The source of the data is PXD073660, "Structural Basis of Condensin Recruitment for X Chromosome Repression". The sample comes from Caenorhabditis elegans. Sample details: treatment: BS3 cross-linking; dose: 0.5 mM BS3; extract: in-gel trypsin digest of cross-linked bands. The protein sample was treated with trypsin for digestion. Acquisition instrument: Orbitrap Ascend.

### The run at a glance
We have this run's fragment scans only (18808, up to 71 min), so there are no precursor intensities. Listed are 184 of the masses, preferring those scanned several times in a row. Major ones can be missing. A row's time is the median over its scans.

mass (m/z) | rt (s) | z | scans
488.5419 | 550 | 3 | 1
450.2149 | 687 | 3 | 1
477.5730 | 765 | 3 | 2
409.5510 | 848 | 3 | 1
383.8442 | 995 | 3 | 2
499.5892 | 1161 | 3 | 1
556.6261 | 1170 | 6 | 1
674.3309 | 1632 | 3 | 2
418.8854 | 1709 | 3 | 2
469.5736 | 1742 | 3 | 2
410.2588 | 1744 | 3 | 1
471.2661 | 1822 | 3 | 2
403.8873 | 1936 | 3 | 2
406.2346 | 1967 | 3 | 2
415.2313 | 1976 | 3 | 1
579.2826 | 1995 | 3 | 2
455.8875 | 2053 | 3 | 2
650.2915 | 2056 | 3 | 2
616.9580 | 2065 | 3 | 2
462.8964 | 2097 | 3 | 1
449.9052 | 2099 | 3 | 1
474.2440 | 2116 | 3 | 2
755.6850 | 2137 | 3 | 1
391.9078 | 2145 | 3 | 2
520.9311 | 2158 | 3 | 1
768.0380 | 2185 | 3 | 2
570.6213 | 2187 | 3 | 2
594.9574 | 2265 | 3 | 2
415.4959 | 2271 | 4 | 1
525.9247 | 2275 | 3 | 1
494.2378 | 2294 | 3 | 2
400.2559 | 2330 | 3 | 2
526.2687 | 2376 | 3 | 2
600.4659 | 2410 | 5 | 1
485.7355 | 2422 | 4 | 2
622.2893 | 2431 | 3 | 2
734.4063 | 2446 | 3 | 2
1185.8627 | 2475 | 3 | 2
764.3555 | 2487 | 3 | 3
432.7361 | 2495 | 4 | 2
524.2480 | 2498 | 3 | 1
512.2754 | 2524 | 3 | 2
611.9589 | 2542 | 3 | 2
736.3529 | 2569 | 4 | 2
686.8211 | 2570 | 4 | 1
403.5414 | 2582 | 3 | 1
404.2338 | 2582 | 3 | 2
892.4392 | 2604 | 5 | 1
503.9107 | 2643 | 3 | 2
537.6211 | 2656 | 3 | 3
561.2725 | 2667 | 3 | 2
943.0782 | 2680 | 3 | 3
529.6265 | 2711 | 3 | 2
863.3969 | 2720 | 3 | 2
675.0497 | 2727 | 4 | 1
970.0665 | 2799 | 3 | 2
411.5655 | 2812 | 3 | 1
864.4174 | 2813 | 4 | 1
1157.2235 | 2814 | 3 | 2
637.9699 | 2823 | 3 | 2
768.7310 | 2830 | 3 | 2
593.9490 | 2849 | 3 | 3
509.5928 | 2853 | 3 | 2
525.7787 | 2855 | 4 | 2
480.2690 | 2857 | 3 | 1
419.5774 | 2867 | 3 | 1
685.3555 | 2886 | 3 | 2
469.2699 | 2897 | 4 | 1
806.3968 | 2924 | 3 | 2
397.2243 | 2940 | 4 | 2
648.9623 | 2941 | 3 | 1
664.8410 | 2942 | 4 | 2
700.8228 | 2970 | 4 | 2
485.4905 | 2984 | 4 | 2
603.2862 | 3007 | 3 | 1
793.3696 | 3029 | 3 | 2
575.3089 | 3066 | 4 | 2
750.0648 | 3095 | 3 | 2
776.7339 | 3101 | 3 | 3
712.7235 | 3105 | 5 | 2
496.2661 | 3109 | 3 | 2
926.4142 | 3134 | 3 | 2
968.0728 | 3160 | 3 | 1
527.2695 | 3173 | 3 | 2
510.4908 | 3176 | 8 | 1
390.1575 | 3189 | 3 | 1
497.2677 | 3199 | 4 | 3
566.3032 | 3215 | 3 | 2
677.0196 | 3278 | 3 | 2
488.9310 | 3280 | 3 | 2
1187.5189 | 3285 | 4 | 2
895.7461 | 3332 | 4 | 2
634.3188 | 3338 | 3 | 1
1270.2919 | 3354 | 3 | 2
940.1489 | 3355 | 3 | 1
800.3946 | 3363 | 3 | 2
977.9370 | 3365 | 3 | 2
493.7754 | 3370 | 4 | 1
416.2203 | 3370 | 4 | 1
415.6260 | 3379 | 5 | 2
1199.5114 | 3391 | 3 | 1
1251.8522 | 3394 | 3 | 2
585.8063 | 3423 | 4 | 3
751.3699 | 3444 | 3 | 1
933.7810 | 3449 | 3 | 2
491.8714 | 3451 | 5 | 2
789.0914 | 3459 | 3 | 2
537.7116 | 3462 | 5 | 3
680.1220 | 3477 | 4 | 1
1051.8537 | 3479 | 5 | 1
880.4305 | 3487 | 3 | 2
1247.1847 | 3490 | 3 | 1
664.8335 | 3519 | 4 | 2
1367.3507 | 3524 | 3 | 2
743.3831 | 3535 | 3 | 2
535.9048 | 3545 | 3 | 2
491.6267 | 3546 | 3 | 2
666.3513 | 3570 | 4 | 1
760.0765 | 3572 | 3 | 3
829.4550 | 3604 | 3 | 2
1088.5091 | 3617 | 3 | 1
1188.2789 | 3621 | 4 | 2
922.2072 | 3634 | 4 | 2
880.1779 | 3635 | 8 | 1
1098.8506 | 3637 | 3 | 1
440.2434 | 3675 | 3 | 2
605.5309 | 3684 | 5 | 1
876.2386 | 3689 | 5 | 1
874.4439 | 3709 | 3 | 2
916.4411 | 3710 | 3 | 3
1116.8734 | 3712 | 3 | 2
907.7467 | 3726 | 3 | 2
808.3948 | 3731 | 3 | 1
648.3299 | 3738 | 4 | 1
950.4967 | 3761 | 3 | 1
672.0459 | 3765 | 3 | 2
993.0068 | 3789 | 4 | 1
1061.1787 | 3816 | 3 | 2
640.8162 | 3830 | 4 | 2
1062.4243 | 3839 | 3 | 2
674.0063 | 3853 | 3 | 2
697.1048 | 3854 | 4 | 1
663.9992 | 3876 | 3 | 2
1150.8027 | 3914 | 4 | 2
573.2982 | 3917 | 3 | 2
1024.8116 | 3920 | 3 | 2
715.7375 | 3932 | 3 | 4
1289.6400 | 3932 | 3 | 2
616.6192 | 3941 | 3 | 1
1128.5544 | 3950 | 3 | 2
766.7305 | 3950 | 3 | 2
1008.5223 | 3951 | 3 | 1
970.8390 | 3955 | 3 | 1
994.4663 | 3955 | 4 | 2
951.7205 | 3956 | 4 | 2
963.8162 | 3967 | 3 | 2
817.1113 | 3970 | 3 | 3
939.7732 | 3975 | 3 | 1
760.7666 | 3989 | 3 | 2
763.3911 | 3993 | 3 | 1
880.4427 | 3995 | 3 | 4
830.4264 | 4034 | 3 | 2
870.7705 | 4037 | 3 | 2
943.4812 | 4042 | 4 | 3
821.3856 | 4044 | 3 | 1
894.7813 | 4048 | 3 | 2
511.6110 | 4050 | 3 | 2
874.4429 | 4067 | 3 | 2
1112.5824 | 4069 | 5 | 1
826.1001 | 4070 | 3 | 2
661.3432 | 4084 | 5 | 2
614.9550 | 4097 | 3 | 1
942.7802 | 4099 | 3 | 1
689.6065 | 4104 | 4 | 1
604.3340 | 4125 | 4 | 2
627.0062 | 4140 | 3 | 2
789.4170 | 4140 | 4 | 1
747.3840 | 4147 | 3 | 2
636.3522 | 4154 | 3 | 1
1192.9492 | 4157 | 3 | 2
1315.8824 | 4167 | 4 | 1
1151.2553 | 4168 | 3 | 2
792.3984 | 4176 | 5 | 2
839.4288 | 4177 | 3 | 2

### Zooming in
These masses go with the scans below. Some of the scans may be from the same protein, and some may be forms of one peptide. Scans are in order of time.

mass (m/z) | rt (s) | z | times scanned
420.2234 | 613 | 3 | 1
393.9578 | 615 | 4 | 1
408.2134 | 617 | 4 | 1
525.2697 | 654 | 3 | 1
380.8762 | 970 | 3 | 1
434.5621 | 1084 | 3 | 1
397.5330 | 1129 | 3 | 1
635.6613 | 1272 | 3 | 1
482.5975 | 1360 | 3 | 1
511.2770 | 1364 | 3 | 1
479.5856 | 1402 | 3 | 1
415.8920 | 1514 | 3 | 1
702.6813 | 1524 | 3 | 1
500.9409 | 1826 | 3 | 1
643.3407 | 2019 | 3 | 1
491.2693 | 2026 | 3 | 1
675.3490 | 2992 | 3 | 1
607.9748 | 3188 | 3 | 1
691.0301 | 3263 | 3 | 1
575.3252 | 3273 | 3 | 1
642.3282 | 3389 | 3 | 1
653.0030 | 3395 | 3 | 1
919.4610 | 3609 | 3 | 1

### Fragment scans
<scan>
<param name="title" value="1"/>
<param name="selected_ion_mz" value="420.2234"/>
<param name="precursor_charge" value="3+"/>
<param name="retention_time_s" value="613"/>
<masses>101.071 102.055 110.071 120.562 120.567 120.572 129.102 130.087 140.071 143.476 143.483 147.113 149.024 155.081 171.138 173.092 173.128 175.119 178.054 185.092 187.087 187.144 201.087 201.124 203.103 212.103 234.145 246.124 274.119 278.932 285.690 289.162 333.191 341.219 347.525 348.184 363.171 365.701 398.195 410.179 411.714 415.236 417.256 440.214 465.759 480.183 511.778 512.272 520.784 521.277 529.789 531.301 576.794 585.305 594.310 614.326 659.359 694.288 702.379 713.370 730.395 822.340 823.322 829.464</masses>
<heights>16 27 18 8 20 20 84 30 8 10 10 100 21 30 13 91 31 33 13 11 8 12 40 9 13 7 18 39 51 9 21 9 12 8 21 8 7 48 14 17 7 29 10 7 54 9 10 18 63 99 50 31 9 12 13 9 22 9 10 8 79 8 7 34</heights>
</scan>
Possible identities:
#1 AEQTVAQNKNR, very high
Source protein: Mitotic chromosome and X-chromosome-associated protein mix-1 (mix-1, Q09591)
Peak identities: 101.071 imm Q | 102.055 imm E | 173.092 a(2) | 173.128 int. TV-CO | 175.119 y(1) | 201.087 b(2) | 201.124 int. TV | 289.162 y(2) | 365.701 y(6)^2 | 415.236 y(7)^2 | 417.256 y(3) | 465.759 y(8)^2 | 520.784 y(9)-H2O^2 | 521.277 y(9)-NH3^2 | 529.789 y(9)^2 | 531.301 y(4) | 585.305 y(10)-H2O^2 | 594.310 y(10)^2 | 659.359 y(5) | 713.370 y(6)-NH3 | 730.395 y(6) | 829.464 y(7)

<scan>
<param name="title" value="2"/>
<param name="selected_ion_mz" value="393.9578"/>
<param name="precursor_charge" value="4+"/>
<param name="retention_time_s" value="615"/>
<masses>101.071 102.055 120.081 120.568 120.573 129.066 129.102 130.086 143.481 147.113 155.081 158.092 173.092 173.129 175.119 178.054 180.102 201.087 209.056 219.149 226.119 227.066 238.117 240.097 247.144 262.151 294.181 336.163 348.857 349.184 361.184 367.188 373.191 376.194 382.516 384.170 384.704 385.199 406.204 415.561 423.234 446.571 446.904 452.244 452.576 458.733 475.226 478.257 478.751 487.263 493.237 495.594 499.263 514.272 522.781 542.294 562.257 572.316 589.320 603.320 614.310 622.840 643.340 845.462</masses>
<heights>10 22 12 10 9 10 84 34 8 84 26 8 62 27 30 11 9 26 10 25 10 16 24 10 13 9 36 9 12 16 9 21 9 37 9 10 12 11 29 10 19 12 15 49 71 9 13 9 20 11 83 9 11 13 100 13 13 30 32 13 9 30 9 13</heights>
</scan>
Compared with scan 1, this peptide measures about 314.15 Da heavier. Recurring here: that scan's b(2). Moved by the same mass, divided by the ion's charge: that scan's y(2) to 603.320 (y(5) here), y(4) to 845.462 (y(7) here), y(6)^2 to 522.781 (y(9)^2 here), y(7)^2 to 572.316 (y(10)^2 here), y(8)^2 to 622.840 (y(11)^2 here).
Possible identities:
#1 AEQTVAQNKNRGEK, very high
Source protein: Mitotic chromosome and X-chromosome-associated protein mix-1 (mix-1, Q09591)
Peak identities: 101.071 imm Q | 102.055 imm E | 129.102 y(1)-H2O | 130.086 y(1)-NH3 | 147.113 y(1) | 173.092 a(2) | 201.087 b(2) | 348.857 y(9)^3 | 415.561 y(11)^3 | 423.234 y(7)^2 | 478.257 y(8)-H2O^2 | 478.751 y(8)-NH3^2 | 487.263 y(8)^2 | 514.272 y(9)-NH3^2 | 522.781 y(9)^2 | 572.316 y(10)^2 | 603.320 y(5) | 622.840 y(11)^2 | 845.462 y(7)

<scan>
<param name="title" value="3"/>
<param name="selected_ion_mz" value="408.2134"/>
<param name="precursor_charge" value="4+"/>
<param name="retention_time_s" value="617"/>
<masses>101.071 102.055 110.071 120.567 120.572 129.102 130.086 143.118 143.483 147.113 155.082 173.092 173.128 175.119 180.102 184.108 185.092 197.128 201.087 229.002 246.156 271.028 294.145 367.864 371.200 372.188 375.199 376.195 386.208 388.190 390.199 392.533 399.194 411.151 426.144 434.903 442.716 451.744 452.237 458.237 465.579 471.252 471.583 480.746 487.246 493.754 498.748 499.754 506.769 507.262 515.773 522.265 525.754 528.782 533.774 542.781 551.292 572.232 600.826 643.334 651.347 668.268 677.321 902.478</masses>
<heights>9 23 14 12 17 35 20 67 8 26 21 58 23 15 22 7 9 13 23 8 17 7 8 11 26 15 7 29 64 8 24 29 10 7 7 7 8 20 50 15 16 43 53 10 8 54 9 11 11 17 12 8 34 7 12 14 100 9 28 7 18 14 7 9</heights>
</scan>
Possible identities:
#1 AEQTVAQNKNRGE(cam)K, low
#2 AEQTVAQNK(cam)NRGEK, very low
Source protein: Mitotic chromosome and X-chromosome-associated protein mix-1 (mix-1, Q09591), if the peptide is right
Peak identities, assuming the first: 101.071 imm Q | 102.055 imm E | 129.102 y(1)-H2O | 130.086 y(1)-NH3 | 147.113 y(1) | 173.092 a(2) | 201.087 b(2) | 367.864 y(9)^3 | 372.188 y(3)-H2O | 386.208 y(6)-NH3^2 | 390.199 y(3) | 451.744 y(7)^2 | 506.769 y(8)-H2O^2 | 507.262 y(8)-NH3^2 | 515.773 y(8)^2 | 551.292 y(9)^2 | 600.826 y(10)^2 | 651.347 y(11)^2 | 902.478 y(7)

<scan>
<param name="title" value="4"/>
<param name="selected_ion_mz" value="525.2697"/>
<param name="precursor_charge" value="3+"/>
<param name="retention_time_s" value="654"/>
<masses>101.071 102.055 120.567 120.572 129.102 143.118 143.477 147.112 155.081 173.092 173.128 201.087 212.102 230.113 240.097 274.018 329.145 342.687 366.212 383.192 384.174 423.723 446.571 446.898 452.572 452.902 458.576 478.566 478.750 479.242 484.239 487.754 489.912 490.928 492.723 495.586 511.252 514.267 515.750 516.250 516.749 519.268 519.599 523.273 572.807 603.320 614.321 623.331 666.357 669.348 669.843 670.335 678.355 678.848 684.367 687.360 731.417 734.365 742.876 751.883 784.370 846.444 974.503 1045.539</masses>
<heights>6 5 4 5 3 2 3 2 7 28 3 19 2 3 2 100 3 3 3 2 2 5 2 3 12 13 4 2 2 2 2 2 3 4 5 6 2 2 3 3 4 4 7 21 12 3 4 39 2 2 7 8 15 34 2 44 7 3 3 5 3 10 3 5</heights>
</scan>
Relative to scan 2, this peptide measures about 0.99 Da heavier. Recurring here: scan 2's b(2), y(1) and y(5). Moved by the same mass, divided by the ion's charge: scan 2's y(7) to 846.444, y(7)^2 to 423.723, y(8)^2 to 487.754, y(9)^2 to 523.273, y(10)^2 to 572.807.
Possible identities:
#1 AEQTVAQN(deam)KNRGEK, very high
Source protein: Mitotic chromosome and X-chromosome-associated protein mix-1 (mix-1, Q09591)
Peak identities: 101.071 imm Q | 102.055 imm E | 129.102 y(1)-H2O | 147.112 y(1) | 173.092 a(2) | 201.087 b(2) | 212.102 int. QT-H2O | 230.113 int. QT | 329.145 b(3) | 366.212 y(6)^2 | 423.723 y(7)^2 | 458.576 y(12)^3 | 478.750 y(8)-H2O^2 | 479.242 y(8)-NH3^2 | 487.754 y(8)^2 | 511.252 b(5)-H2O | 514.267 y(9)-H2O^2 | 519.268 precursor-H2O^3 | 519.599 precursor-NH3^3 | 523.273 y(9)^2 | 572.807 y(10)^2 | 603.320 y(5) | 614.321 y(11)-H2O^2 | 623.331 y(11)^2 | 678.355 y(12)-H2O^2 | 678.848 y(12)-NH3^2 | 687.360 y(12)^2 | 731.417 y(6) | 742.876 y(13)-H2O^2 | 751.883 y(13)^2 | 846.444 y(7) | 974.503 y(8) | 1045.539 y(9)

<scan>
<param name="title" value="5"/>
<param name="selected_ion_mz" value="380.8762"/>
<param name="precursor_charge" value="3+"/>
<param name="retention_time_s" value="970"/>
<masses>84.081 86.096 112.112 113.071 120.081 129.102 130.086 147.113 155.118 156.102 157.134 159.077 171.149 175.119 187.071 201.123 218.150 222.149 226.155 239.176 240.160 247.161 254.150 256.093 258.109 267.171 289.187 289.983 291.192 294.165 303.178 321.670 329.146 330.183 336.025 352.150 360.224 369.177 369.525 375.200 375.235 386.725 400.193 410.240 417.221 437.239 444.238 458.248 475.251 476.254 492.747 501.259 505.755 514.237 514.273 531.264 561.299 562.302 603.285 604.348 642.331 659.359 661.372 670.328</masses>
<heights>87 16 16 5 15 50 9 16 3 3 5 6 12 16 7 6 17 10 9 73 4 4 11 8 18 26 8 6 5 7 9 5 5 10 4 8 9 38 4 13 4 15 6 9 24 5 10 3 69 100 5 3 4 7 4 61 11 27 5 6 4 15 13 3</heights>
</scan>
Possible identities:
#1 (+26)-LNDLKNNQR, high
Source protein: Mitotic chromosome and X-chromosome-associated protein mix-1 (mix-1, Q09591)
Peak identities: 84.081 imm K-NH3 | 86.096 imm L/I | 112.112 a(1) | 175.119 y(1) | 226.155 a(2) | 254.150 b(2) | 303.178 y(2) | 321.670 y(5)-NH3^2 | 330.183 y(5)^2 | 352.150 b(3)-NH3 | 369.177 b(3) | 375.200 precursor-NH3^3 | 386.725 y(6)^2 | 400.193 y(3)-NH3 | 417.221 y(3) | 444.238 y(7)^2 | 492.747 y(8)-NH3^2 | 501.259 y(8)^2 | 514.237 y(4)-NH3 | 531.264 y(4) | 642.331 y(5)-NH3 | 659.359 y(5)

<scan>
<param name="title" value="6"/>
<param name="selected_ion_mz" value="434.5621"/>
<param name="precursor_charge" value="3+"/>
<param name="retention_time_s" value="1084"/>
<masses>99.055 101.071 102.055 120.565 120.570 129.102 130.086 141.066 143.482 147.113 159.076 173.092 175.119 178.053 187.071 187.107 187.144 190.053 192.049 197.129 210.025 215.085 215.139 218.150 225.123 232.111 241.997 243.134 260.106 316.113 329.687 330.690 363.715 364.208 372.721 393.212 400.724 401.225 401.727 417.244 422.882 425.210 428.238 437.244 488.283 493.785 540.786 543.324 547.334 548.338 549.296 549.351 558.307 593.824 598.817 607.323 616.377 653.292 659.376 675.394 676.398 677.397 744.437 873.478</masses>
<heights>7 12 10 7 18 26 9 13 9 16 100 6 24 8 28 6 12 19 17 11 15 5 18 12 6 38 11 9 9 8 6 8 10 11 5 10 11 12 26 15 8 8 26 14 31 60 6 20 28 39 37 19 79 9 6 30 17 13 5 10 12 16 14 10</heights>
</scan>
Possible identities:
#1 DAELEQKAAQAK, very high
Source protein: Mitotic chromosome and X-chromosome-associated protein mix-1 (mix-1, Q09591)
Peak identities: 101.071 imm Q | 102.055 imm E | 129.102 y(1)-H2O | 130.086 y(1)-NH3 | 147.113 y(1) | 159.076 a(2) | 187.071 b(2) | 215.139 int. EL-CO | 218.150 y(2) | 225.123 int. EL-H2O | 243.134 int. EL | 316.113 b(3) | 364.208 y(7)-NH3^2 | 372.721 y(7)^2 | 417.244 y(4) | 428.238 y(8)-H2O^2 | 437.244 y(8)^2 | 488.283 y(5) | 493.785 y(9)^2 | 549.296 y(10)-H2O^2 | 558.307 y(10)^2 | 593.824 y(11)^2 | 616.377 y(6) | 744.437 y(7) | 873.478 y(8)

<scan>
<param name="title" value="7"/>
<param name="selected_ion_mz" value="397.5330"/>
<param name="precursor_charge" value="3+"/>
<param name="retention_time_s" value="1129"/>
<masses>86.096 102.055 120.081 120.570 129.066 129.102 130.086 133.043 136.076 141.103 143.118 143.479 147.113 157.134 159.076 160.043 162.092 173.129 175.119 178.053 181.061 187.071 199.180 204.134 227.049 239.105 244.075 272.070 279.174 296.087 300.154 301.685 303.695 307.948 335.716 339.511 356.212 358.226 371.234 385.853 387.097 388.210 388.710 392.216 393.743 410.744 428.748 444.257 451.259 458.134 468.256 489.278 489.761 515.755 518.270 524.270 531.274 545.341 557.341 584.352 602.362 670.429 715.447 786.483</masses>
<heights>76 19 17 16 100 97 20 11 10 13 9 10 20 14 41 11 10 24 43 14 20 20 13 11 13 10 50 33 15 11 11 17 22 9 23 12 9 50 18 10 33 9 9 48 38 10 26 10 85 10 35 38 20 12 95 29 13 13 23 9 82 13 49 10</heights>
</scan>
Possible identities:
#1 EC(cam)DALIRE(cam)K, moderate
Source protein: Mitotic chromosome and X-chromosome-associated protein mix-1 (mix-1, Q09591), if the peptide is right
Peak identities: 86.096 imm L/I | 102.055 a(1) | 129.102 y(1)-H2O | 130.086 y(1)-NH3 | 133.043 imm C(cam) | 147.113 y(1) | 272.070 b(2)-H2O | 300.154 int. DAL | 301.685 y(4)^2 | 358.226 y(5)^2 | 387.097 b(3)-H2O | 393.743 y(6)^2 | 451.259 y(7)^2 | 458.134 b(4)-H2O | 489.278 y(3) | 531.274 y(8)^2 | 584.352 y(4)-H2O | 602.362 y(4) | 715.447 y(5) | 786.483 y(6)

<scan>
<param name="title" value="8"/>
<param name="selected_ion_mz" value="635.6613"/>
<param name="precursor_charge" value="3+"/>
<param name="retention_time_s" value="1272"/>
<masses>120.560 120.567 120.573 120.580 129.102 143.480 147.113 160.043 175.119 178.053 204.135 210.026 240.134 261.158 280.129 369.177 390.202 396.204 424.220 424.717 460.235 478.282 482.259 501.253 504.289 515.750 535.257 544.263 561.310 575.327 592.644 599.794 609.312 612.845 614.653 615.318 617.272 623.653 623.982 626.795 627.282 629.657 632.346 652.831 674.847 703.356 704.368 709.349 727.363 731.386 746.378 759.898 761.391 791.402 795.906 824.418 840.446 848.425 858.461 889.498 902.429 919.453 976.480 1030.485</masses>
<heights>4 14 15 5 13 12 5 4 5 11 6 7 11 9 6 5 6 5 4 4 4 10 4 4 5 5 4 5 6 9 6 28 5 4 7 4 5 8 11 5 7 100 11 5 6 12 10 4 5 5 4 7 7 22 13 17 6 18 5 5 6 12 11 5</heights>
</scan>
Possible identities: unassigned

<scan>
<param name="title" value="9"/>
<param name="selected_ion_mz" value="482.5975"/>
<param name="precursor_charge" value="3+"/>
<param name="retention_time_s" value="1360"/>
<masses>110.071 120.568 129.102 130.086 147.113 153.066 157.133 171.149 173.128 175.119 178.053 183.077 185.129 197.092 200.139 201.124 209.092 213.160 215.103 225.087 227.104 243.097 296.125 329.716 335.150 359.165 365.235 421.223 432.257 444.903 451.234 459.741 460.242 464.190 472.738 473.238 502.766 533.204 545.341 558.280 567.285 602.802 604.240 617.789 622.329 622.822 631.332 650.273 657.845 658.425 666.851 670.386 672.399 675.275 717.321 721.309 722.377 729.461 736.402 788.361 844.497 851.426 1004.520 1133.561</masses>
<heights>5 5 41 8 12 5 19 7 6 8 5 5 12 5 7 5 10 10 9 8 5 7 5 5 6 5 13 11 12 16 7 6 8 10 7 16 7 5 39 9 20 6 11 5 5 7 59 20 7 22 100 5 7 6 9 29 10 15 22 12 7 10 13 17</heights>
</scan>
Possible identities:
#1 IAKEC(cam)DALIREK, very high
Source protein: Mitotic chromosome and X-chromosome-associated protein mix-1 (mix-1, Q09591)
Peak identities: 129.102 y(1)-H2O | 130.086 y(1)-NH3 | 147.113 y(1) | 157.133 a(2) | 185.129 b(2) | 200.139 int. AK | 329.716 y(5)^2 | 359.165 b(6)^2 | 365.235 y(6)^2 | 421.223 y(10)^3 | 432.257 y(3) | 444.903 y(11)^3 | 502.766 y(8)^2 | 533.204 int. KEC(cam)D | 545.341 y(4) | 558.280 y(9)-H2O^2 | 567.285 y(9)^2 | 622.329 y(10)-H2O^2 | 622.822 y(10)-NH3^2 | 631.332 y(10)^2 | 657.845 y(11)-H2O^2 | 658.425 y(5) | 666.851 y(11)^2 | 717.321 b(6) | 729.461 y(6) | 788.361 b(7) | 844.497 y(7) | 1004.520 y(8) | 1133.561 y(9)

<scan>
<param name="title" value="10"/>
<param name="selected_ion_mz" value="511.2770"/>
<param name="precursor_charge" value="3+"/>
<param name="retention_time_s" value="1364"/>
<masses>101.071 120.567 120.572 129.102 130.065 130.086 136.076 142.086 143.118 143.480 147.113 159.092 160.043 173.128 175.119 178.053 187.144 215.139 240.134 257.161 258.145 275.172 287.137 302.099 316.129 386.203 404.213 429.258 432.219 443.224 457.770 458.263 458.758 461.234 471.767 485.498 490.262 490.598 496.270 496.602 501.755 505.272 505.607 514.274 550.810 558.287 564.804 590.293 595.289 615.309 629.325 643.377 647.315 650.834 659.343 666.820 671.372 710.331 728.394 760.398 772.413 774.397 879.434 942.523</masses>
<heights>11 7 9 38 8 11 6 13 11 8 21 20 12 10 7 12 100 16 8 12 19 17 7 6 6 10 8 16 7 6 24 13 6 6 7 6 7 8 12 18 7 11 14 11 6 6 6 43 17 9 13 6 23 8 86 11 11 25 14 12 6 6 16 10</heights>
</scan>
Possible identities:
#1 TIKK(cam)DEGIWEQK, low
#2 TIKKD(cam)EGIWEQK, very low
#3 TIK(cam)KDEGIWEQK, very low
Source protein: Mitotic chromosome and X-chromosome-associated protein mix-1 (mix-1, Q09591), if the peptide is right
Peak identities, assuming the first: 101.071 imm Q | 129.102 y(1)-H2O | 130.086 y(1)-NH3 | 147.113 y(1) | 159.092 imm W | 187.144 a(2) | 215.139 b(2) | 257.161 y(2)-H2O | 258.145 y(2)-NH3 | 275.172 y(2) | 287.137 y(4)-NH3^2 | 302.099 int. DEG | 316.129 int. WE | 386.203 y(3)-H2O | 404.213 y(3) | 471.767 b(8)^2 | 505.272 precursor-H2O^3 | 505.607 precursor-H2O^3 M+1 | 558.287 int. KK(cam)DE | 564.804 b(9)^2 | 590.293 y(4) | 629.325 b(10)^2 | 643.377 b(5) | 650.834 y(10)-NH3^2 | 659.343 y(10)^2 | 760.398 y(6) | 772.413 b(6) | 942.523 b(8)

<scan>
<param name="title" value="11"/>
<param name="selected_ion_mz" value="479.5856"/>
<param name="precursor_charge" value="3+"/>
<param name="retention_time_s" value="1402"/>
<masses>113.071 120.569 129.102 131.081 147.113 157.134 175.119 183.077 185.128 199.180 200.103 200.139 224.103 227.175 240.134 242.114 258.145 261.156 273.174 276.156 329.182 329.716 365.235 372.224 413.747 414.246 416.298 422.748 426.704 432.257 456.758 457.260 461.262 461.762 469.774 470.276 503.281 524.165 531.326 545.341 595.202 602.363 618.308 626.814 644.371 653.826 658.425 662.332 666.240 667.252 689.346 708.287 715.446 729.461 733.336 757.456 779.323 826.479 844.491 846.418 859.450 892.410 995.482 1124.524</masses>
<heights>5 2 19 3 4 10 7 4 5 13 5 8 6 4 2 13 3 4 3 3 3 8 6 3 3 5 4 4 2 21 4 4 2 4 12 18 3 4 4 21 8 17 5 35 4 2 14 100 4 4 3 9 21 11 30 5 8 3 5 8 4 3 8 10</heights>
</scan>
Against scan 9, the neutral mass is about 9.04 Da lighter. Shared peaks include that scan's y(1), y(3), y(4), y(5), y(5)^2, y(6), y(6)^2 and y(7). Moved by the same mass, divided by the ion's charge: scan 9's b(6) to 708.287, b(7) to 779.323, y(8) to 995.482, y(9) to 1124.524, y(10)^2 to 626.814.
Possible identities:
#1 IAKEC(triox)DALIREK, high
Source protein: Mitotic chromosome and X-chromosome-associated protein mix-1 (mix-1, Q09591)
Peak identities: 129.102 y(1)-H2O | 147.113 y(1) | 157.134 a(2) | 185.128 b(2) | 199.180 int. LI-CO | 200.139 int. AK | 227.175 int. LI | 258.145 y(2)-H2O | 273.174 y(4)^2 | 276.156 y(2) | 329.182 int. AKE | 329.716 y(5)^2 | 365.235 y(6)^2 | 413.747 y(7)-H2O^2 | 414.246 y(3)-H2O | 422.748 y(7)^2 | 432.257 y(3) | 524.165 int. KEC(triox)D | 545.341 y(4) | 626.814 y(10)^2 | 653.826 y(11)-NH3^2 | 658.425 y(5) | 662.332 y(11)^2 | 708.287 b(6) | 729.461 y(6) | 779.323 b(7) | 826.479 y(7)-H2O | 844.491 y(7) | 892.410 b(8) | 995.482 y(8) | 1124.524 y(9)

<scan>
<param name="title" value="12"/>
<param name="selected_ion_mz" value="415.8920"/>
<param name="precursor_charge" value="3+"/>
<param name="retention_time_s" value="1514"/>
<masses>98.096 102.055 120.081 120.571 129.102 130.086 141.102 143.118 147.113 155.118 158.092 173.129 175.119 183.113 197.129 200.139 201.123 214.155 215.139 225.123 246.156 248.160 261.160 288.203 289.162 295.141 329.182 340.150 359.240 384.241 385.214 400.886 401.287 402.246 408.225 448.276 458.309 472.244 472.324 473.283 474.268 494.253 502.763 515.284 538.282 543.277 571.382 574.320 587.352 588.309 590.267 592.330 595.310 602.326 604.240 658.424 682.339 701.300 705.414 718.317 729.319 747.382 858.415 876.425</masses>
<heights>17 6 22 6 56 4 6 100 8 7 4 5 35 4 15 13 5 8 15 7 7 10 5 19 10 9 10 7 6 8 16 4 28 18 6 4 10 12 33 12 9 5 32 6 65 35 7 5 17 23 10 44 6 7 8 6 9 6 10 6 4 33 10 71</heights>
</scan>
Possible identities:
#1 (cam)-IAKEC(cam)DALIR, high
Source protein: Mitotic chromosome and X-chromosome-associated protein mix-1 (mix-1, Q09591)
Peak identities: 102.055 imm E | 143.118 a(1) | 158.092 y(1)-NH3 | 175.119 y(1) | 200.139 int. AK | 214.155 a(2) | 288.203 y(2) | 329.182 int. AKE | 401.287 y(3) | 472.324 y(4) | 494.253 y(8)-NH3^2 | 502.763 y(8)^2 | 538.282 y(9)^2 | 587.352 y(5) | 747.382 y(6) | 858.415 y(7)-H2O | 876.425 y(7)

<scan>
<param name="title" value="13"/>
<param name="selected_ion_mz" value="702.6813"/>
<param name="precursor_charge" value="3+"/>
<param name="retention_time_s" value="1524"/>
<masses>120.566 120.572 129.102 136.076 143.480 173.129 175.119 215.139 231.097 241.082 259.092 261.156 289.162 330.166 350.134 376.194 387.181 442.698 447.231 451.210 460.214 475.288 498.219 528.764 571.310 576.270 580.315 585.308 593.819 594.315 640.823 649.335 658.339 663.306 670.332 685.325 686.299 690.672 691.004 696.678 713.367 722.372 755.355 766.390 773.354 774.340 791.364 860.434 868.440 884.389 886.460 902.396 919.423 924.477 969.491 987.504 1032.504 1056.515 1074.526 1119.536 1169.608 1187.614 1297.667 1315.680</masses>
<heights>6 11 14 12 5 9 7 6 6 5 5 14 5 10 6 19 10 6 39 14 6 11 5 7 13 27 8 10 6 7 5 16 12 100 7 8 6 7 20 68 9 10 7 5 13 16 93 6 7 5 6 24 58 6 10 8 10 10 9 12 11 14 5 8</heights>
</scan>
Possible identities:
#1 EEKEKELTSLQQSEASNR, very high
Source protein: Mitotic chromosome and X-chromosome-associated protein mix-1 (mix-1, Q09591)
Peak identities: 175.119 y(1) | 215.139 int. LT | 231.097 a(2) | 241.082 b(2)-H2O | 259.092 b(2) | 289.162 y(2) | 376.194 y(3) | 387.181 b(3) | 447.231 y(4) | 451.210 y(8)-H2O^2 | 460.214 y(8)^2 | 498.219 b(4)-H2O | 528.764 b(9)-H2O^2 | 576.270 y(5) | 585.308 b(10)-H2O^2 | 594.315 b(10)^2 | 649.335 b(11)-H2O^2 | 658.339 b(11)^2 | 663.306 y(6) | 696.678 precursor-H2O^3 | 713.367 b(12)-H2O^2 | 722.372 b(12)^2 | 755.355 b(6)-H2O | 774.340 y(7)-NH3 | 791.364 y(7) | 860.434 y(15)^2 | 868.440 b(7)-H2O | 886.460 b(7) | 902.396 y(8)-NH3 | 919.423 y(8) | 924.477 y(16)^2 | 969.491 b(8)-H2O | 987.504 b(8) | 1032.504 y(9) | 1056.515 b(9)-H2O | 1074.526 b(9) | 1119.536 y(10) | 1169.608 b(10)-H2O | 1187.614 b(10) | 1297.667 b(11)-H2O | 1315.680 b(11)

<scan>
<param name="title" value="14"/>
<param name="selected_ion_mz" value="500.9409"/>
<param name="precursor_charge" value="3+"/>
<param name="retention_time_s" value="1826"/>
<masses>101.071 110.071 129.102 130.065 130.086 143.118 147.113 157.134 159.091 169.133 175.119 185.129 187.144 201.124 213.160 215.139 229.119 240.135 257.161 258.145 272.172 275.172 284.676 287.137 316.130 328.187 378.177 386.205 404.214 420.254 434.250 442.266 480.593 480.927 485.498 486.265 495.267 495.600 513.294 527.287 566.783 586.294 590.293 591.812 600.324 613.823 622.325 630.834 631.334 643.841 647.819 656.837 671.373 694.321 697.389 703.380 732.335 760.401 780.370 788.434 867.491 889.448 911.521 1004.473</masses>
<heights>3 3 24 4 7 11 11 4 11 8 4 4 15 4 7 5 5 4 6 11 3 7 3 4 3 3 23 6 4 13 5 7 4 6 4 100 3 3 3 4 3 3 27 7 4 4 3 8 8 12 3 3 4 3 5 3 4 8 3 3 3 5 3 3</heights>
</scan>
Possible identities:
#1 (+26)-TIKKDEGIWEQK, low
Source protein: Mitotic chromosome and X-chromosome-associated protein mix-1 (mix-1, Q09591), if the peptide is right
Peak identities: 101.071 imm Q | 129.102 y(1)-H2O | 130.086 y(1)-NH3 | 147.113 y(1) | 159.091 imm W | 185.129 b(3)^2 | 213.160 a(2) | 257.161 y(2)-H2O | 258.145 y(2)-NH3 | 275.172 y(2) | 287.137 y(4)-NH3^2 | 386.205 y(3)-H2O | 404.214 y(3) | 495.267 precursor-NH3^3 | 495.600 precursor-NH3^3 M+1 | 566.783 y(9)^2 | 590.293 y(4) | 613.823 b(10)^2 | 622.325 y(10)-NH3^2 | 630.834 y(10)^2 | 631.334 y(10)^2 M+1 | 703.380 y(5) | 760.401 y(6) | 889.448 y(7) | 911.521 b(8) | 1004.473 y(8)

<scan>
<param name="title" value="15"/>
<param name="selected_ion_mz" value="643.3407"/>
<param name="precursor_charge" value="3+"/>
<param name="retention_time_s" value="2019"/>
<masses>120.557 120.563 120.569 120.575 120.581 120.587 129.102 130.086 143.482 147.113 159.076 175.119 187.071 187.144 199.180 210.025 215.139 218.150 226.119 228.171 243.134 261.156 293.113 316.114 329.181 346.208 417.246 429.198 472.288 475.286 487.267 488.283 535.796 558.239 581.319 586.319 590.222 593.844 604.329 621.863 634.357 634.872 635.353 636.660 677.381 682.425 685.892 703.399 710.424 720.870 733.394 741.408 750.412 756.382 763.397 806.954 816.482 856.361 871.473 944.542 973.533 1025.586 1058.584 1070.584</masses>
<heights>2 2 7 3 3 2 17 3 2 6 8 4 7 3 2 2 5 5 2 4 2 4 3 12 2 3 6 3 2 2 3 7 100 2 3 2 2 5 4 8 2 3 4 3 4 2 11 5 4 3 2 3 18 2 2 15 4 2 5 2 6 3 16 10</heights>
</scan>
Possible identities:
#1 DAELEQK(carb)AAQAKLNDLK, very low
#2 DAELEQKAAQAK(carb)LNDLK, very low
Source protein: Mitotic chromosome and X-chromosome-associated protein mix-1 (mix-1, Q09591), if the peptide is right
Peak identities, assuming the first: 129.102 y(1)-H2O | 130.086 y(1)-NH3 | 147.113 y(1) | 159.076 a(2) | 187.071 b(2) | 316.114 b(3) | 429.198 b(4) | 558.239 b(5) | 581.319 y(15)^3 | 621.863 y(11)^2 | 677.381 y(12)-NH3^2 | 685.892 y(12)^2 | 741.408 y(13)-H2O^2 | 750.412 y(13)^2 | 806.954 y(14)^2 | 871.473 y(15)^2

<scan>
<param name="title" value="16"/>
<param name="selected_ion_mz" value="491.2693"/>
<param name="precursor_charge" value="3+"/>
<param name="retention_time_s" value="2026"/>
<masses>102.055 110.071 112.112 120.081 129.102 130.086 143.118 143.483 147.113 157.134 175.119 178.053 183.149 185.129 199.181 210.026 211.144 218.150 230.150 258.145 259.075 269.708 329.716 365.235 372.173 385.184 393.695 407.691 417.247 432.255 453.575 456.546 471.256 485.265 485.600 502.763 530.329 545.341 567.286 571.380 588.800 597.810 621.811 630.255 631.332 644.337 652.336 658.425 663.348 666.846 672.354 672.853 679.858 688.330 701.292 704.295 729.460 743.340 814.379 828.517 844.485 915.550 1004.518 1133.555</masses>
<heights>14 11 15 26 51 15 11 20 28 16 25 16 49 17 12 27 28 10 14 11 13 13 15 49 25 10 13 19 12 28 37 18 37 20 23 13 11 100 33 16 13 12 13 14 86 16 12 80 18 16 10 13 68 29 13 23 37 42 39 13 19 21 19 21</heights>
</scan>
Compared with scan 9, this peptide measures about 26.02 Da heavier. Shared peaks include that scan's y(6)^2, y(7), y(8), y(8)^2, y(9), y(9)^2, y(10)^2 and y(11)^2. Moved by the same mass, divided by the ion's charge: scan 9's b(2) to 211.144, b(6) to 743.340, b(6)^2 to 372.173, b(7) to 814.379.
Possible identities:
#1 (+26)-IAKEC(cam)DALIREK, moderate
Source protein: Mitotic chromosome and X-chromosome-associated protein mix-1 (mix-1, Q09591), if the peptide is right
Peak identities: 102.055 imm E | 112.112 a(1) | 129.102 y(1)-H2O | 130.086 y(1)-NH3 | 147.113 y(1) | 157.134 int. AL-CO | 183.149 a(2) | 185.129 int. AL | 211.144 b(2) | 258.145 y(2)-H2O | 329.716 y(5)^2 | 365.235 y(6)^2 | 372.173 b(6)^2 | 407.691 b(7)^2 | 432.255 y(3) | 485.265 precursor-H2O^3 | 485.600 precursor-H2O^3 M+1 | 502.763 y(8)^2 | 545.341 y(4) | 567.286 y(9)^2 | 631.332 y(10)^2 | 658.425 y(5) | 663.348 b(11)^2 | 666.846 y(11)^2 | 729.460 y(6) | 743.340 b(6) | 814.379 b(7) | 844.485 y(7) | 1004.518 y(8) | 1133.555 y(9)

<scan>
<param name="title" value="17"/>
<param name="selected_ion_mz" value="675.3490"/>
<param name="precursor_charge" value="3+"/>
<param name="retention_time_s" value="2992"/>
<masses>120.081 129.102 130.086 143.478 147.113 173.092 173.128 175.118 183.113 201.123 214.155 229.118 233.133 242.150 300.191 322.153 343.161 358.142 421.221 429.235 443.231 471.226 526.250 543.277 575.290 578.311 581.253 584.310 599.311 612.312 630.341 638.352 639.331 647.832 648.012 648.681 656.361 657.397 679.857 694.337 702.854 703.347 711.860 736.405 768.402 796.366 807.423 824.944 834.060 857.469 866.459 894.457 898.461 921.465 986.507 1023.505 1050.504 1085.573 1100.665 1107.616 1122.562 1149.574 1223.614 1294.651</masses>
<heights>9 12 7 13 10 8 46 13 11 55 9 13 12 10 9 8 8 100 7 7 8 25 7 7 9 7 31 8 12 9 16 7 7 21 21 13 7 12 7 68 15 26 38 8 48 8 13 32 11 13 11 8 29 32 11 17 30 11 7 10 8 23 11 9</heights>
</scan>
Possible identities:
#1 EVM(ox)LLQATVEEM(ox)EKTIK, very high
Source protein: Mitotic chromosome and X-chromosome-associated protein mix-1 (mix-1, Q09591)
Peak identities: 129.102 y(1)-H2O | 130.086 y(1)-NH3 | 147.113 y(1) | 173.092 int. AT | 201.123 a(2) | 214.155 int. LQ-CO | 229.118 b(2) | 242.150 int. LQ | 358.142 b(3)-H2O | 471.226 b(4)-H2O | 584.310 b(5)-H2O | 599.311 y(15)^3 | 612.312 y(10)^2 | 647.832 y(11)^2 | 679.857 y(12)-CH4SO^2 | 702.854 y(12)-H2O^2 | 703.347 y(12)-NH3^2 | 711.860 y(12)^2 | 736.405 y(13)-CH4SO^2 | 768.402 y(13)^2 | 824.944 y(14)^2 | 866.459 y(15)-CH4SO^2 | 894.457 y(7) | 898.461 y(15)^2 | 1023.505 y(8) | 1122.562 y(9) | 1223.614 y(10) | 1294.651 y(11)

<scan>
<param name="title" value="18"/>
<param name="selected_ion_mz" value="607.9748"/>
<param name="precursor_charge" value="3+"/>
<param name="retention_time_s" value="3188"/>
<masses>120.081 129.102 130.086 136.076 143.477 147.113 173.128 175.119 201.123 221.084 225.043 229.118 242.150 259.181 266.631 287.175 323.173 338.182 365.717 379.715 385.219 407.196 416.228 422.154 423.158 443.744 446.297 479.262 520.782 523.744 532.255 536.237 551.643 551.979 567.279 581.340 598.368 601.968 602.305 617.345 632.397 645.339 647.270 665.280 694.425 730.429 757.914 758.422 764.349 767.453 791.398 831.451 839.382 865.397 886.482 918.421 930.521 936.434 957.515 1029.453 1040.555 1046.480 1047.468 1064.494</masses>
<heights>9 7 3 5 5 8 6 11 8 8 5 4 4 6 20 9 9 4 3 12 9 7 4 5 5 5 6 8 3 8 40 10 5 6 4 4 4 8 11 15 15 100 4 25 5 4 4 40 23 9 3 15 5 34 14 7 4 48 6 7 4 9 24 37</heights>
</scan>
Possible identities:
#1 REVM(ox)LLQATVEEMEK, very high
Source protein: Mitotic chromosome and X-chromosome-associated protein mix-1 (mix-1, Q09591)
Peak identities: 129.102 y(1)-H2O | 130.086 y(1)-NH3 | 147.113 y(1) | 173.128 int. TV-CO | 201.123 int. TV | 229.118 int. EV | 242.150 int. LQ | 266.631 b(4)^2 | 323.173 b(5)^2 | 379.715 b(6)^2 | 385.219 b(3) | 407.196 y(3) | 443.744 b(7)^2 | 479.262 b(8)^2 | 520.782 b(9)-H2O^2 | 523.744 y(9)-H2O^2 | 532.255 b(4) | 536.237 y(4) | 581.340 b(5)-CH4SO | 601.968 precursor-H2O^3 | 602.305 precursor-H2O^3 M+1 | 617.345 a(5) | 645.339 b(5) | 647.270 y(5)-H2O | 665.280 y(5) | 694.425 b(6)-CH4SO | 730.429 a(6) | 758.422 b(6) | 764.349 y(6) | 865.397 y(7) | 886.482 b(7) | 918.421 y(8)-H2O | 936.434 y(8) | 957.515 b(8) | 1040.555 b(9)-H2O | 1046.480 y(9)-H2O | 1047.468 y(9)-NH3 | 1064.494 y(9)

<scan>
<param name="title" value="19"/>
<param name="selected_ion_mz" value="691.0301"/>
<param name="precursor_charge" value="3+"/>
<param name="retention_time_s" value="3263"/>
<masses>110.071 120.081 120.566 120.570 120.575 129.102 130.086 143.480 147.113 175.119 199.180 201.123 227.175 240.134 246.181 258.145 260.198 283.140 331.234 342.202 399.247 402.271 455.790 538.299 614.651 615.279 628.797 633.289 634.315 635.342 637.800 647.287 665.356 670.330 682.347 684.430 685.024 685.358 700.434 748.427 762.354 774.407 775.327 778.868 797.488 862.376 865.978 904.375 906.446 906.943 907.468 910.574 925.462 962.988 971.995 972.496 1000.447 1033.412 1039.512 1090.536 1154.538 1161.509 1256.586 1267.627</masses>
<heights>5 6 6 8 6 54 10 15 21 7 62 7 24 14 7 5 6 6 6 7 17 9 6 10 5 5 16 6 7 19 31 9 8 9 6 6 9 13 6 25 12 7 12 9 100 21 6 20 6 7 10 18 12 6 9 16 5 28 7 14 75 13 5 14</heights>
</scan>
Possible identities:
#1 KEC(cam)DELEEKLPNAIAALK, very high
Source protein: Mitotic chromosome and X-chromosome-associated protein mix-1 (mix-1, Q09591)
Peak identities: 120.570 b(2)-H2O^2 | 129.102 y(1)-H2O | 130.086 y(1)-NH3 | 147.113 y(1) | 240.134 b(2)-H2O | 258.145 b(2) | 260.198 y(2) | 283.140 int. PNA | 331.234 y(3) | 399.247 y(8)^2 | 402.271 y(4) | 455.790 y(9)^2 | 538.299 int. PNAIAA | 628.797 b(10)-H2O^2 | 637.800 b(10)^2 | 685.024 precursor-H2O^3 | 685.358 precursor-NH3^3 | 700.434 y(7) | 775.327 b(6) | 778.868 b(13)^2 | 797.488 y(8) | 904.375 b(7) | 906.446 b(16)^2 | 906.943 b(16)^2 M+1 | 907.468 y(16)^2 | 910.574 y(9) | 962.988 b(17)^2 | 971.995 y(17)^2 | 972.496 y(17)^2 M+1 | 1033.412 b(8) | 1161.509 b(9) | 1256.586 b(10)-H2O

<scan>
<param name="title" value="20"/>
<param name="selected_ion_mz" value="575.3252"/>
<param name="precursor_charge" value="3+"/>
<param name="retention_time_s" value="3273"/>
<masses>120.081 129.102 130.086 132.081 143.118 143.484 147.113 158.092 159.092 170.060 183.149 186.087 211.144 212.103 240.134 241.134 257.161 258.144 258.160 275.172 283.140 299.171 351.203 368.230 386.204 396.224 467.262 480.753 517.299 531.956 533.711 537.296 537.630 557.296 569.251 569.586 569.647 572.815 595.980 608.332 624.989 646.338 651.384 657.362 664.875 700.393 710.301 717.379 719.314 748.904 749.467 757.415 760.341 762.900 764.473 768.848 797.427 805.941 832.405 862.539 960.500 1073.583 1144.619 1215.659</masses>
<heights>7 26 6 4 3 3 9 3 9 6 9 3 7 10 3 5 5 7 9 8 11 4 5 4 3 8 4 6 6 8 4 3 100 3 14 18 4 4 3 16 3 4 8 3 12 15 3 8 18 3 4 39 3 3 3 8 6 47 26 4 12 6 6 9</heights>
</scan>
Possible identities:
#1 LPNAIAALKDAELEQK, very high
Source protein: Mitotic chromosome and X-chromosome-associated protein mix-1 (mix-1, Q09591)
Peak identities: 129.102 y(1)-H2O | 130.086 y(1)-NH3 | 147.113 y(1) | 158.092 int. NA-CO | 183.149 a(2) | 186.087 int. NA | 211.144 b(2) | 212.103 int. PN | 257.161 y(2)-H2O | 258.144 y(2)-NH3 | 275.172 y(2) | 283.140 int. PNA | 299.171 int. NAI | 368.230 a(4) | 386.204 y(3)-H2O | 396.224 b(4) | 467.262 y(13)^3 | 480.753 y(8)^2 | 517.299 y(4) | 537.296 y(9)^2 | 537.630 y(15)^3 | 569.647 precursor-NH3^3 | 572.815 y(10)^2 | 608.332 y(11)^2 | 646.338 y(5) | 651.384 b(7) | 664.875 y(12)^2 | 700.393 y(13)^2 | 717.379 y(6) | 748.904 y(14)-NH3^2 | 757.415 y(14)^2 | 764.473 b(8) | 797.427 y(15)-NH3^2 | 805.941 y(15)^2 | 832.405 y(7) | 960.500 y(8) | 1073.583 y(9) | 1144.619 y(10) | 1215.659 y(11)

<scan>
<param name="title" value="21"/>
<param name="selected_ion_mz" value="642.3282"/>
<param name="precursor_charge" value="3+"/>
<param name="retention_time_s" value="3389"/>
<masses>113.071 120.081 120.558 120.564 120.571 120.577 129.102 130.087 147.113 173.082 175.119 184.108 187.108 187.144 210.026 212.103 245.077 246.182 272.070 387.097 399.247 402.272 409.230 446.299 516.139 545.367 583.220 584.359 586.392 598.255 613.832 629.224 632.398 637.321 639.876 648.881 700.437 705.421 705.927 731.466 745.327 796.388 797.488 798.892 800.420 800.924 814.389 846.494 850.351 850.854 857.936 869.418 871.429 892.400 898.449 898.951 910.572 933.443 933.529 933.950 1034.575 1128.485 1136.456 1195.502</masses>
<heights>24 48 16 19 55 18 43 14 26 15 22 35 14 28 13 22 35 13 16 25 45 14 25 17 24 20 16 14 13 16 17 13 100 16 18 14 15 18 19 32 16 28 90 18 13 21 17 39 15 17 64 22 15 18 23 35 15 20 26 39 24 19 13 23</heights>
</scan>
Possible identities:
#1 EC(cam)DE(-h2o)LEEKLPNAIAALK, very low
#2 EC(cam)D(-h2o)ELEEKLPNAIAALK, very low
#3 E(-h2o)C(cam)DELEEKLPNAIAALK, very low
#4 EC(cam)DELE(-h2o)EKLPNAIAALK, very low
Source protein: Mitotic chromosome and X-chromosome-associated protein mix-1 (mix-1, Q09591)
Peak identities, assuming the first: 129.102 y(1)-H2O | 130.087 y(1)-NH3 | 147.113 y(1) | 272.070 b(2)-H2O | 387.097 b(3)-H2O | 399.247 y(8)^2 | 402.272 y(4) | 516.139 b(4) | 584.359 y(11)^2 | 586.392 y(6) | 629.224 b(5) | 639.876 y(12)-H2O^2 | 648.881 y(12)^2 | 700.437 y(7) | 705.421 y(13)^2 | 705.927 y(13)^2 M+1 | 797.488 y(8) | 910.572 y(9) | 1128.485 b(9)

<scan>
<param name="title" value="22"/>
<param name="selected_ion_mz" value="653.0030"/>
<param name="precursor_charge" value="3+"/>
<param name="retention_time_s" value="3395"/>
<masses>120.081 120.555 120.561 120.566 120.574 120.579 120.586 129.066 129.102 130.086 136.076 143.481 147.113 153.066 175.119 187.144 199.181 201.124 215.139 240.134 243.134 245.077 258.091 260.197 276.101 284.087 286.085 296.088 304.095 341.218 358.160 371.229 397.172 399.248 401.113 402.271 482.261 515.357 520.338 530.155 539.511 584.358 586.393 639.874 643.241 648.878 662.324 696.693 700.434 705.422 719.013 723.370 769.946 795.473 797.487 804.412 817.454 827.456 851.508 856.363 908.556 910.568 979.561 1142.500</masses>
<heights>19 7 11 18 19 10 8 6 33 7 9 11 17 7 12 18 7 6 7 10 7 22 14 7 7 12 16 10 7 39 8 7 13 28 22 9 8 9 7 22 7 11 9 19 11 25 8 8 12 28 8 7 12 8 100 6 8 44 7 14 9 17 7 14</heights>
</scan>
Relative to scan 19, the neutral mass is about 114.08 Da lighter. Shared peaks include that scan's y(1), y(2), y(4), y(7), y(8), y(8)^2 and y(9).
Possible identities:
#1 EC(pam)DELEEKLPNAIAALK, moderate
Source protein: Mitotic chromosome and X-chromosome-associated protein mix-1 (mix-1, Q09591), if the peptide is right
Peak identities: 129.102 y(1)-H2O | 130.086 y(1)-NH3 | 147.113 y(1) | 215.139 int. EL-CO | 243.134 int. EL | 245.077 int. DE | 260.197 y(2) | 276.101 a(2) | 286.085 b(2)-H2O | 304.095 b(2) | 358.160 int. DEL | 371.229 int. EKL | 399.248 y(8)^2 | 401.113 b(3)-H2O | 402.271 y(4) | 515.357 y(5) | 530.155 b(4)-H2O | 584.358 y(11)^2 | 586.393 y(6) | 639.874 y(12)-H2O^2 | 643.241 b(5)-H2O | 648.878 y(12)^2 | 700.434 y(7) | 705.422 y(13)^2 | 769.946 y(14)^2 | 797.487 y(8) | 827.456 y(15)^2 | 910.568 y(9) | 1142.500 b(9)-H2O

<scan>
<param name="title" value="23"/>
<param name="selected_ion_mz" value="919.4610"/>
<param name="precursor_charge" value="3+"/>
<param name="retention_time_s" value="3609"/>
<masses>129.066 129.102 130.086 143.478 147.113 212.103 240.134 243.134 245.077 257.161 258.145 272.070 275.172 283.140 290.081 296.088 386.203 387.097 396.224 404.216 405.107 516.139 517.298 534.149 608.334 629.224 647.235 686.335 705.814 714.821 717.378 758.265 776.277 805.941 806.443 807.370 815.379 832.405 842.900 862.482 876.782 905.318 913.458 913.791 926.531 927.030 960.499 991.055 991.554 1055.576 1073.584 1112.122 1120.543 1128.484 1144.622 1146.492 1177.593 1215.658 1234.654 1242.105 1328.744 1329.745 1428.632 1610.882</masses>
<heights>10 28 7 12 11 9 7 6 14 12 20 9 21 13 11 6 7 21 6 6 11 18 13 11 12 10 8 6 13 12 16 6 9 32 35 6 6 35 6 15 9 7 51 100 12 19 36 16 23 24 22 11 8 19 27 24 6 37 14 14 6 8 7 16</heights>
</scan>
Compared with scan 20, this peptide measures about 1032.41 Da heavier. The peaks in common include that scan's y(6), y(7), y(8), y(9), y(10), y(11), y(11)^2 and y(15)^2. Moved by the same mass: that scan's b(4) to 1428.632 (b(12) here).
Possible identities:
#1 EC(cam)DELEEKLPNAIAALKDAELEQK, very high
Source protein: Mitotic chromosome and X-chromosome-associated protein mix-1 (mix-1, Q09591)
Peak identities: 129.102 y(1)-H2O | 130.086 y(1)-NH3 | 147.113 y(1) | 212.103 int. PN | 243.134 int. EL | 245.077 int. DE | 257.161 y(2)-H2O | 258.145 y(2)-NH3 | 272.070 b(2)-H2O | 275.172 y(2) | 283.140 int. PNA | 290.081 b(2) | 386.203 y(3)-H2O | 387.097 b(3)-H2O | 396.224 int. LPNA | 404.216 y(3) | 405.107 b(3) | 516.139 b(4)-H2O | 517.298 y(4) | 534.149 b(4) | 608.334 y(11)^2 | 629.224 b(5)-H2O | 647.235 b(5) | 705.814 b(12)-H2O^2 | 714.821 b(12)^2 | 717.378 y(6) | 758.265 b(6)-H2O | 776.277 b(6) | 805.941 y(15)^2 | 806.443 y(15)^2 M+1 | 815.379 y(7)-NH3 | 832.405 y(7) | 862.482 y(16)^2 | 905.318 b(7) | 913.458 precursor-H2O^3 | 913.791 precursor-NH3^3 | 926.531 y(17)^2 | 927.030 y(17)^2 M+1 | 960.499 y(8) | 991.055 y(18)^2 | 991.554 y(18)^2 M+1 | 1055.576 y(19)^2 | 1073.584 y(9) | 1112.122 y(20)^2 | 1120.543 b(20)^2 | 1128.484 b(9)-H2O | 1144.622 y(10) | 1146.492 b(9) | 1215.658 y(11) | 1328.744 y(12) | 1329.745 y(12) M+1 | 1428.632 b(12) | 1610.882 y(15)

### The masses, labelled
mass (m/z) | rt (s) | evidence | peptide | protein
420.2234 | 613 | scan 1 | AEQTVAQNKNR | mix-1
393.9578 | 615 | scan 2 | AEQTVAQNKNRGEK | mix-1
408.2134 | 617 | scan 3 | AEQTVAQNKNRGE(cam)K (only a guess) | mix-1, if the peptide is right
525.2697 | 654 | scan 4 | AEQTVAQN(deam)KNRGEK | mix-1
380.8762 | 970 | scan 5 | (+26)-LNDLKNNQR | mix-1
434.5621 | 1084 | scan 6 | DAELEQKAAQAK | mix-1
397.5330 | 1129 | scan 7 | EC(cam)DALIRE(cam)K (uncertain) | mix-1, if the peptide is right
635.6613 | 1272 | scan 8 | not assigned | -
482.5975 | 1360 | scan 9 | IAKEC(cam)DALIREK | mix-1
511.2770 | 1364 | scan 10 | TIKK(cam)DEGIWEQK (only a guess) | mix-1, if the peptide is right
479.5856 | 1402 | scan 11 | IAKEC(triox)DALIREK | mix-1
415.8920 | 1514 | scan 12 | (cam)-IAKEC(cam)DALIR | mix-1
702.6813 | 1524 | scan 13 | EEKEKELTSLQQSEASNR | mix-1
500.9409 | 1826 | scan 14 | (+26)-TIKKDEGIWEQK (only a guess) | mix-1, if the peptide is right
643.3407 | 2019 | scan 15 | DAELEQK(carb)AAQAKLNDLK (only a guess) | mix-1, if the peptide is right
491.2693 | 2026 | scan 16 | (+26)-IAKEC(cam)DALIREK (uncertain) | mix-1, if the peptide is right
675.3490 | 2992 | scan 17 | EVM(ox)LLQATVEEM(ox)EKTIK | mix-1
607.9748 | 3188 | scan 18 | REVM(ox)LLQATVEEMEK | mix-1
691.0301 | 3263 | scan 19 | KEC(cam)DELEEKLPNAIAALK | mix-1
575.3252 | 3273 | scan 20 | LPNAIAALKDAELEQK | mix-1
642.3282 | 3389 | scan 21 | EC(cam)DE(-h2o)LEEKLPNAIAALK (site uncertain) | mix-1
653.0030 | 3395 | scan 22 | EC(pam)DELEEKLPNAIAALK (uncertain) | mix-1, if the peptide is right
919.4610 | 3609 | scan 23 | EC(cam)DELEEKLPNAIAALKDAELEQK | mix-1

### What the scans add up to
- Scans 1, 2, 4, 5, 6, 9, 11, 12, 13, 17, 18, 19, 20, 21 and 23: 13 peptides of Mitotic chromosome and X-chromosome-associated protein mix-1 (mix-1, Q09591). These scans cover residues 816-829, 832-849, 860-898, 907-918 and 926-943 of its 1244 residues. Scans 3, 7, 10, 14, 15, 16 and 22 may belong here too.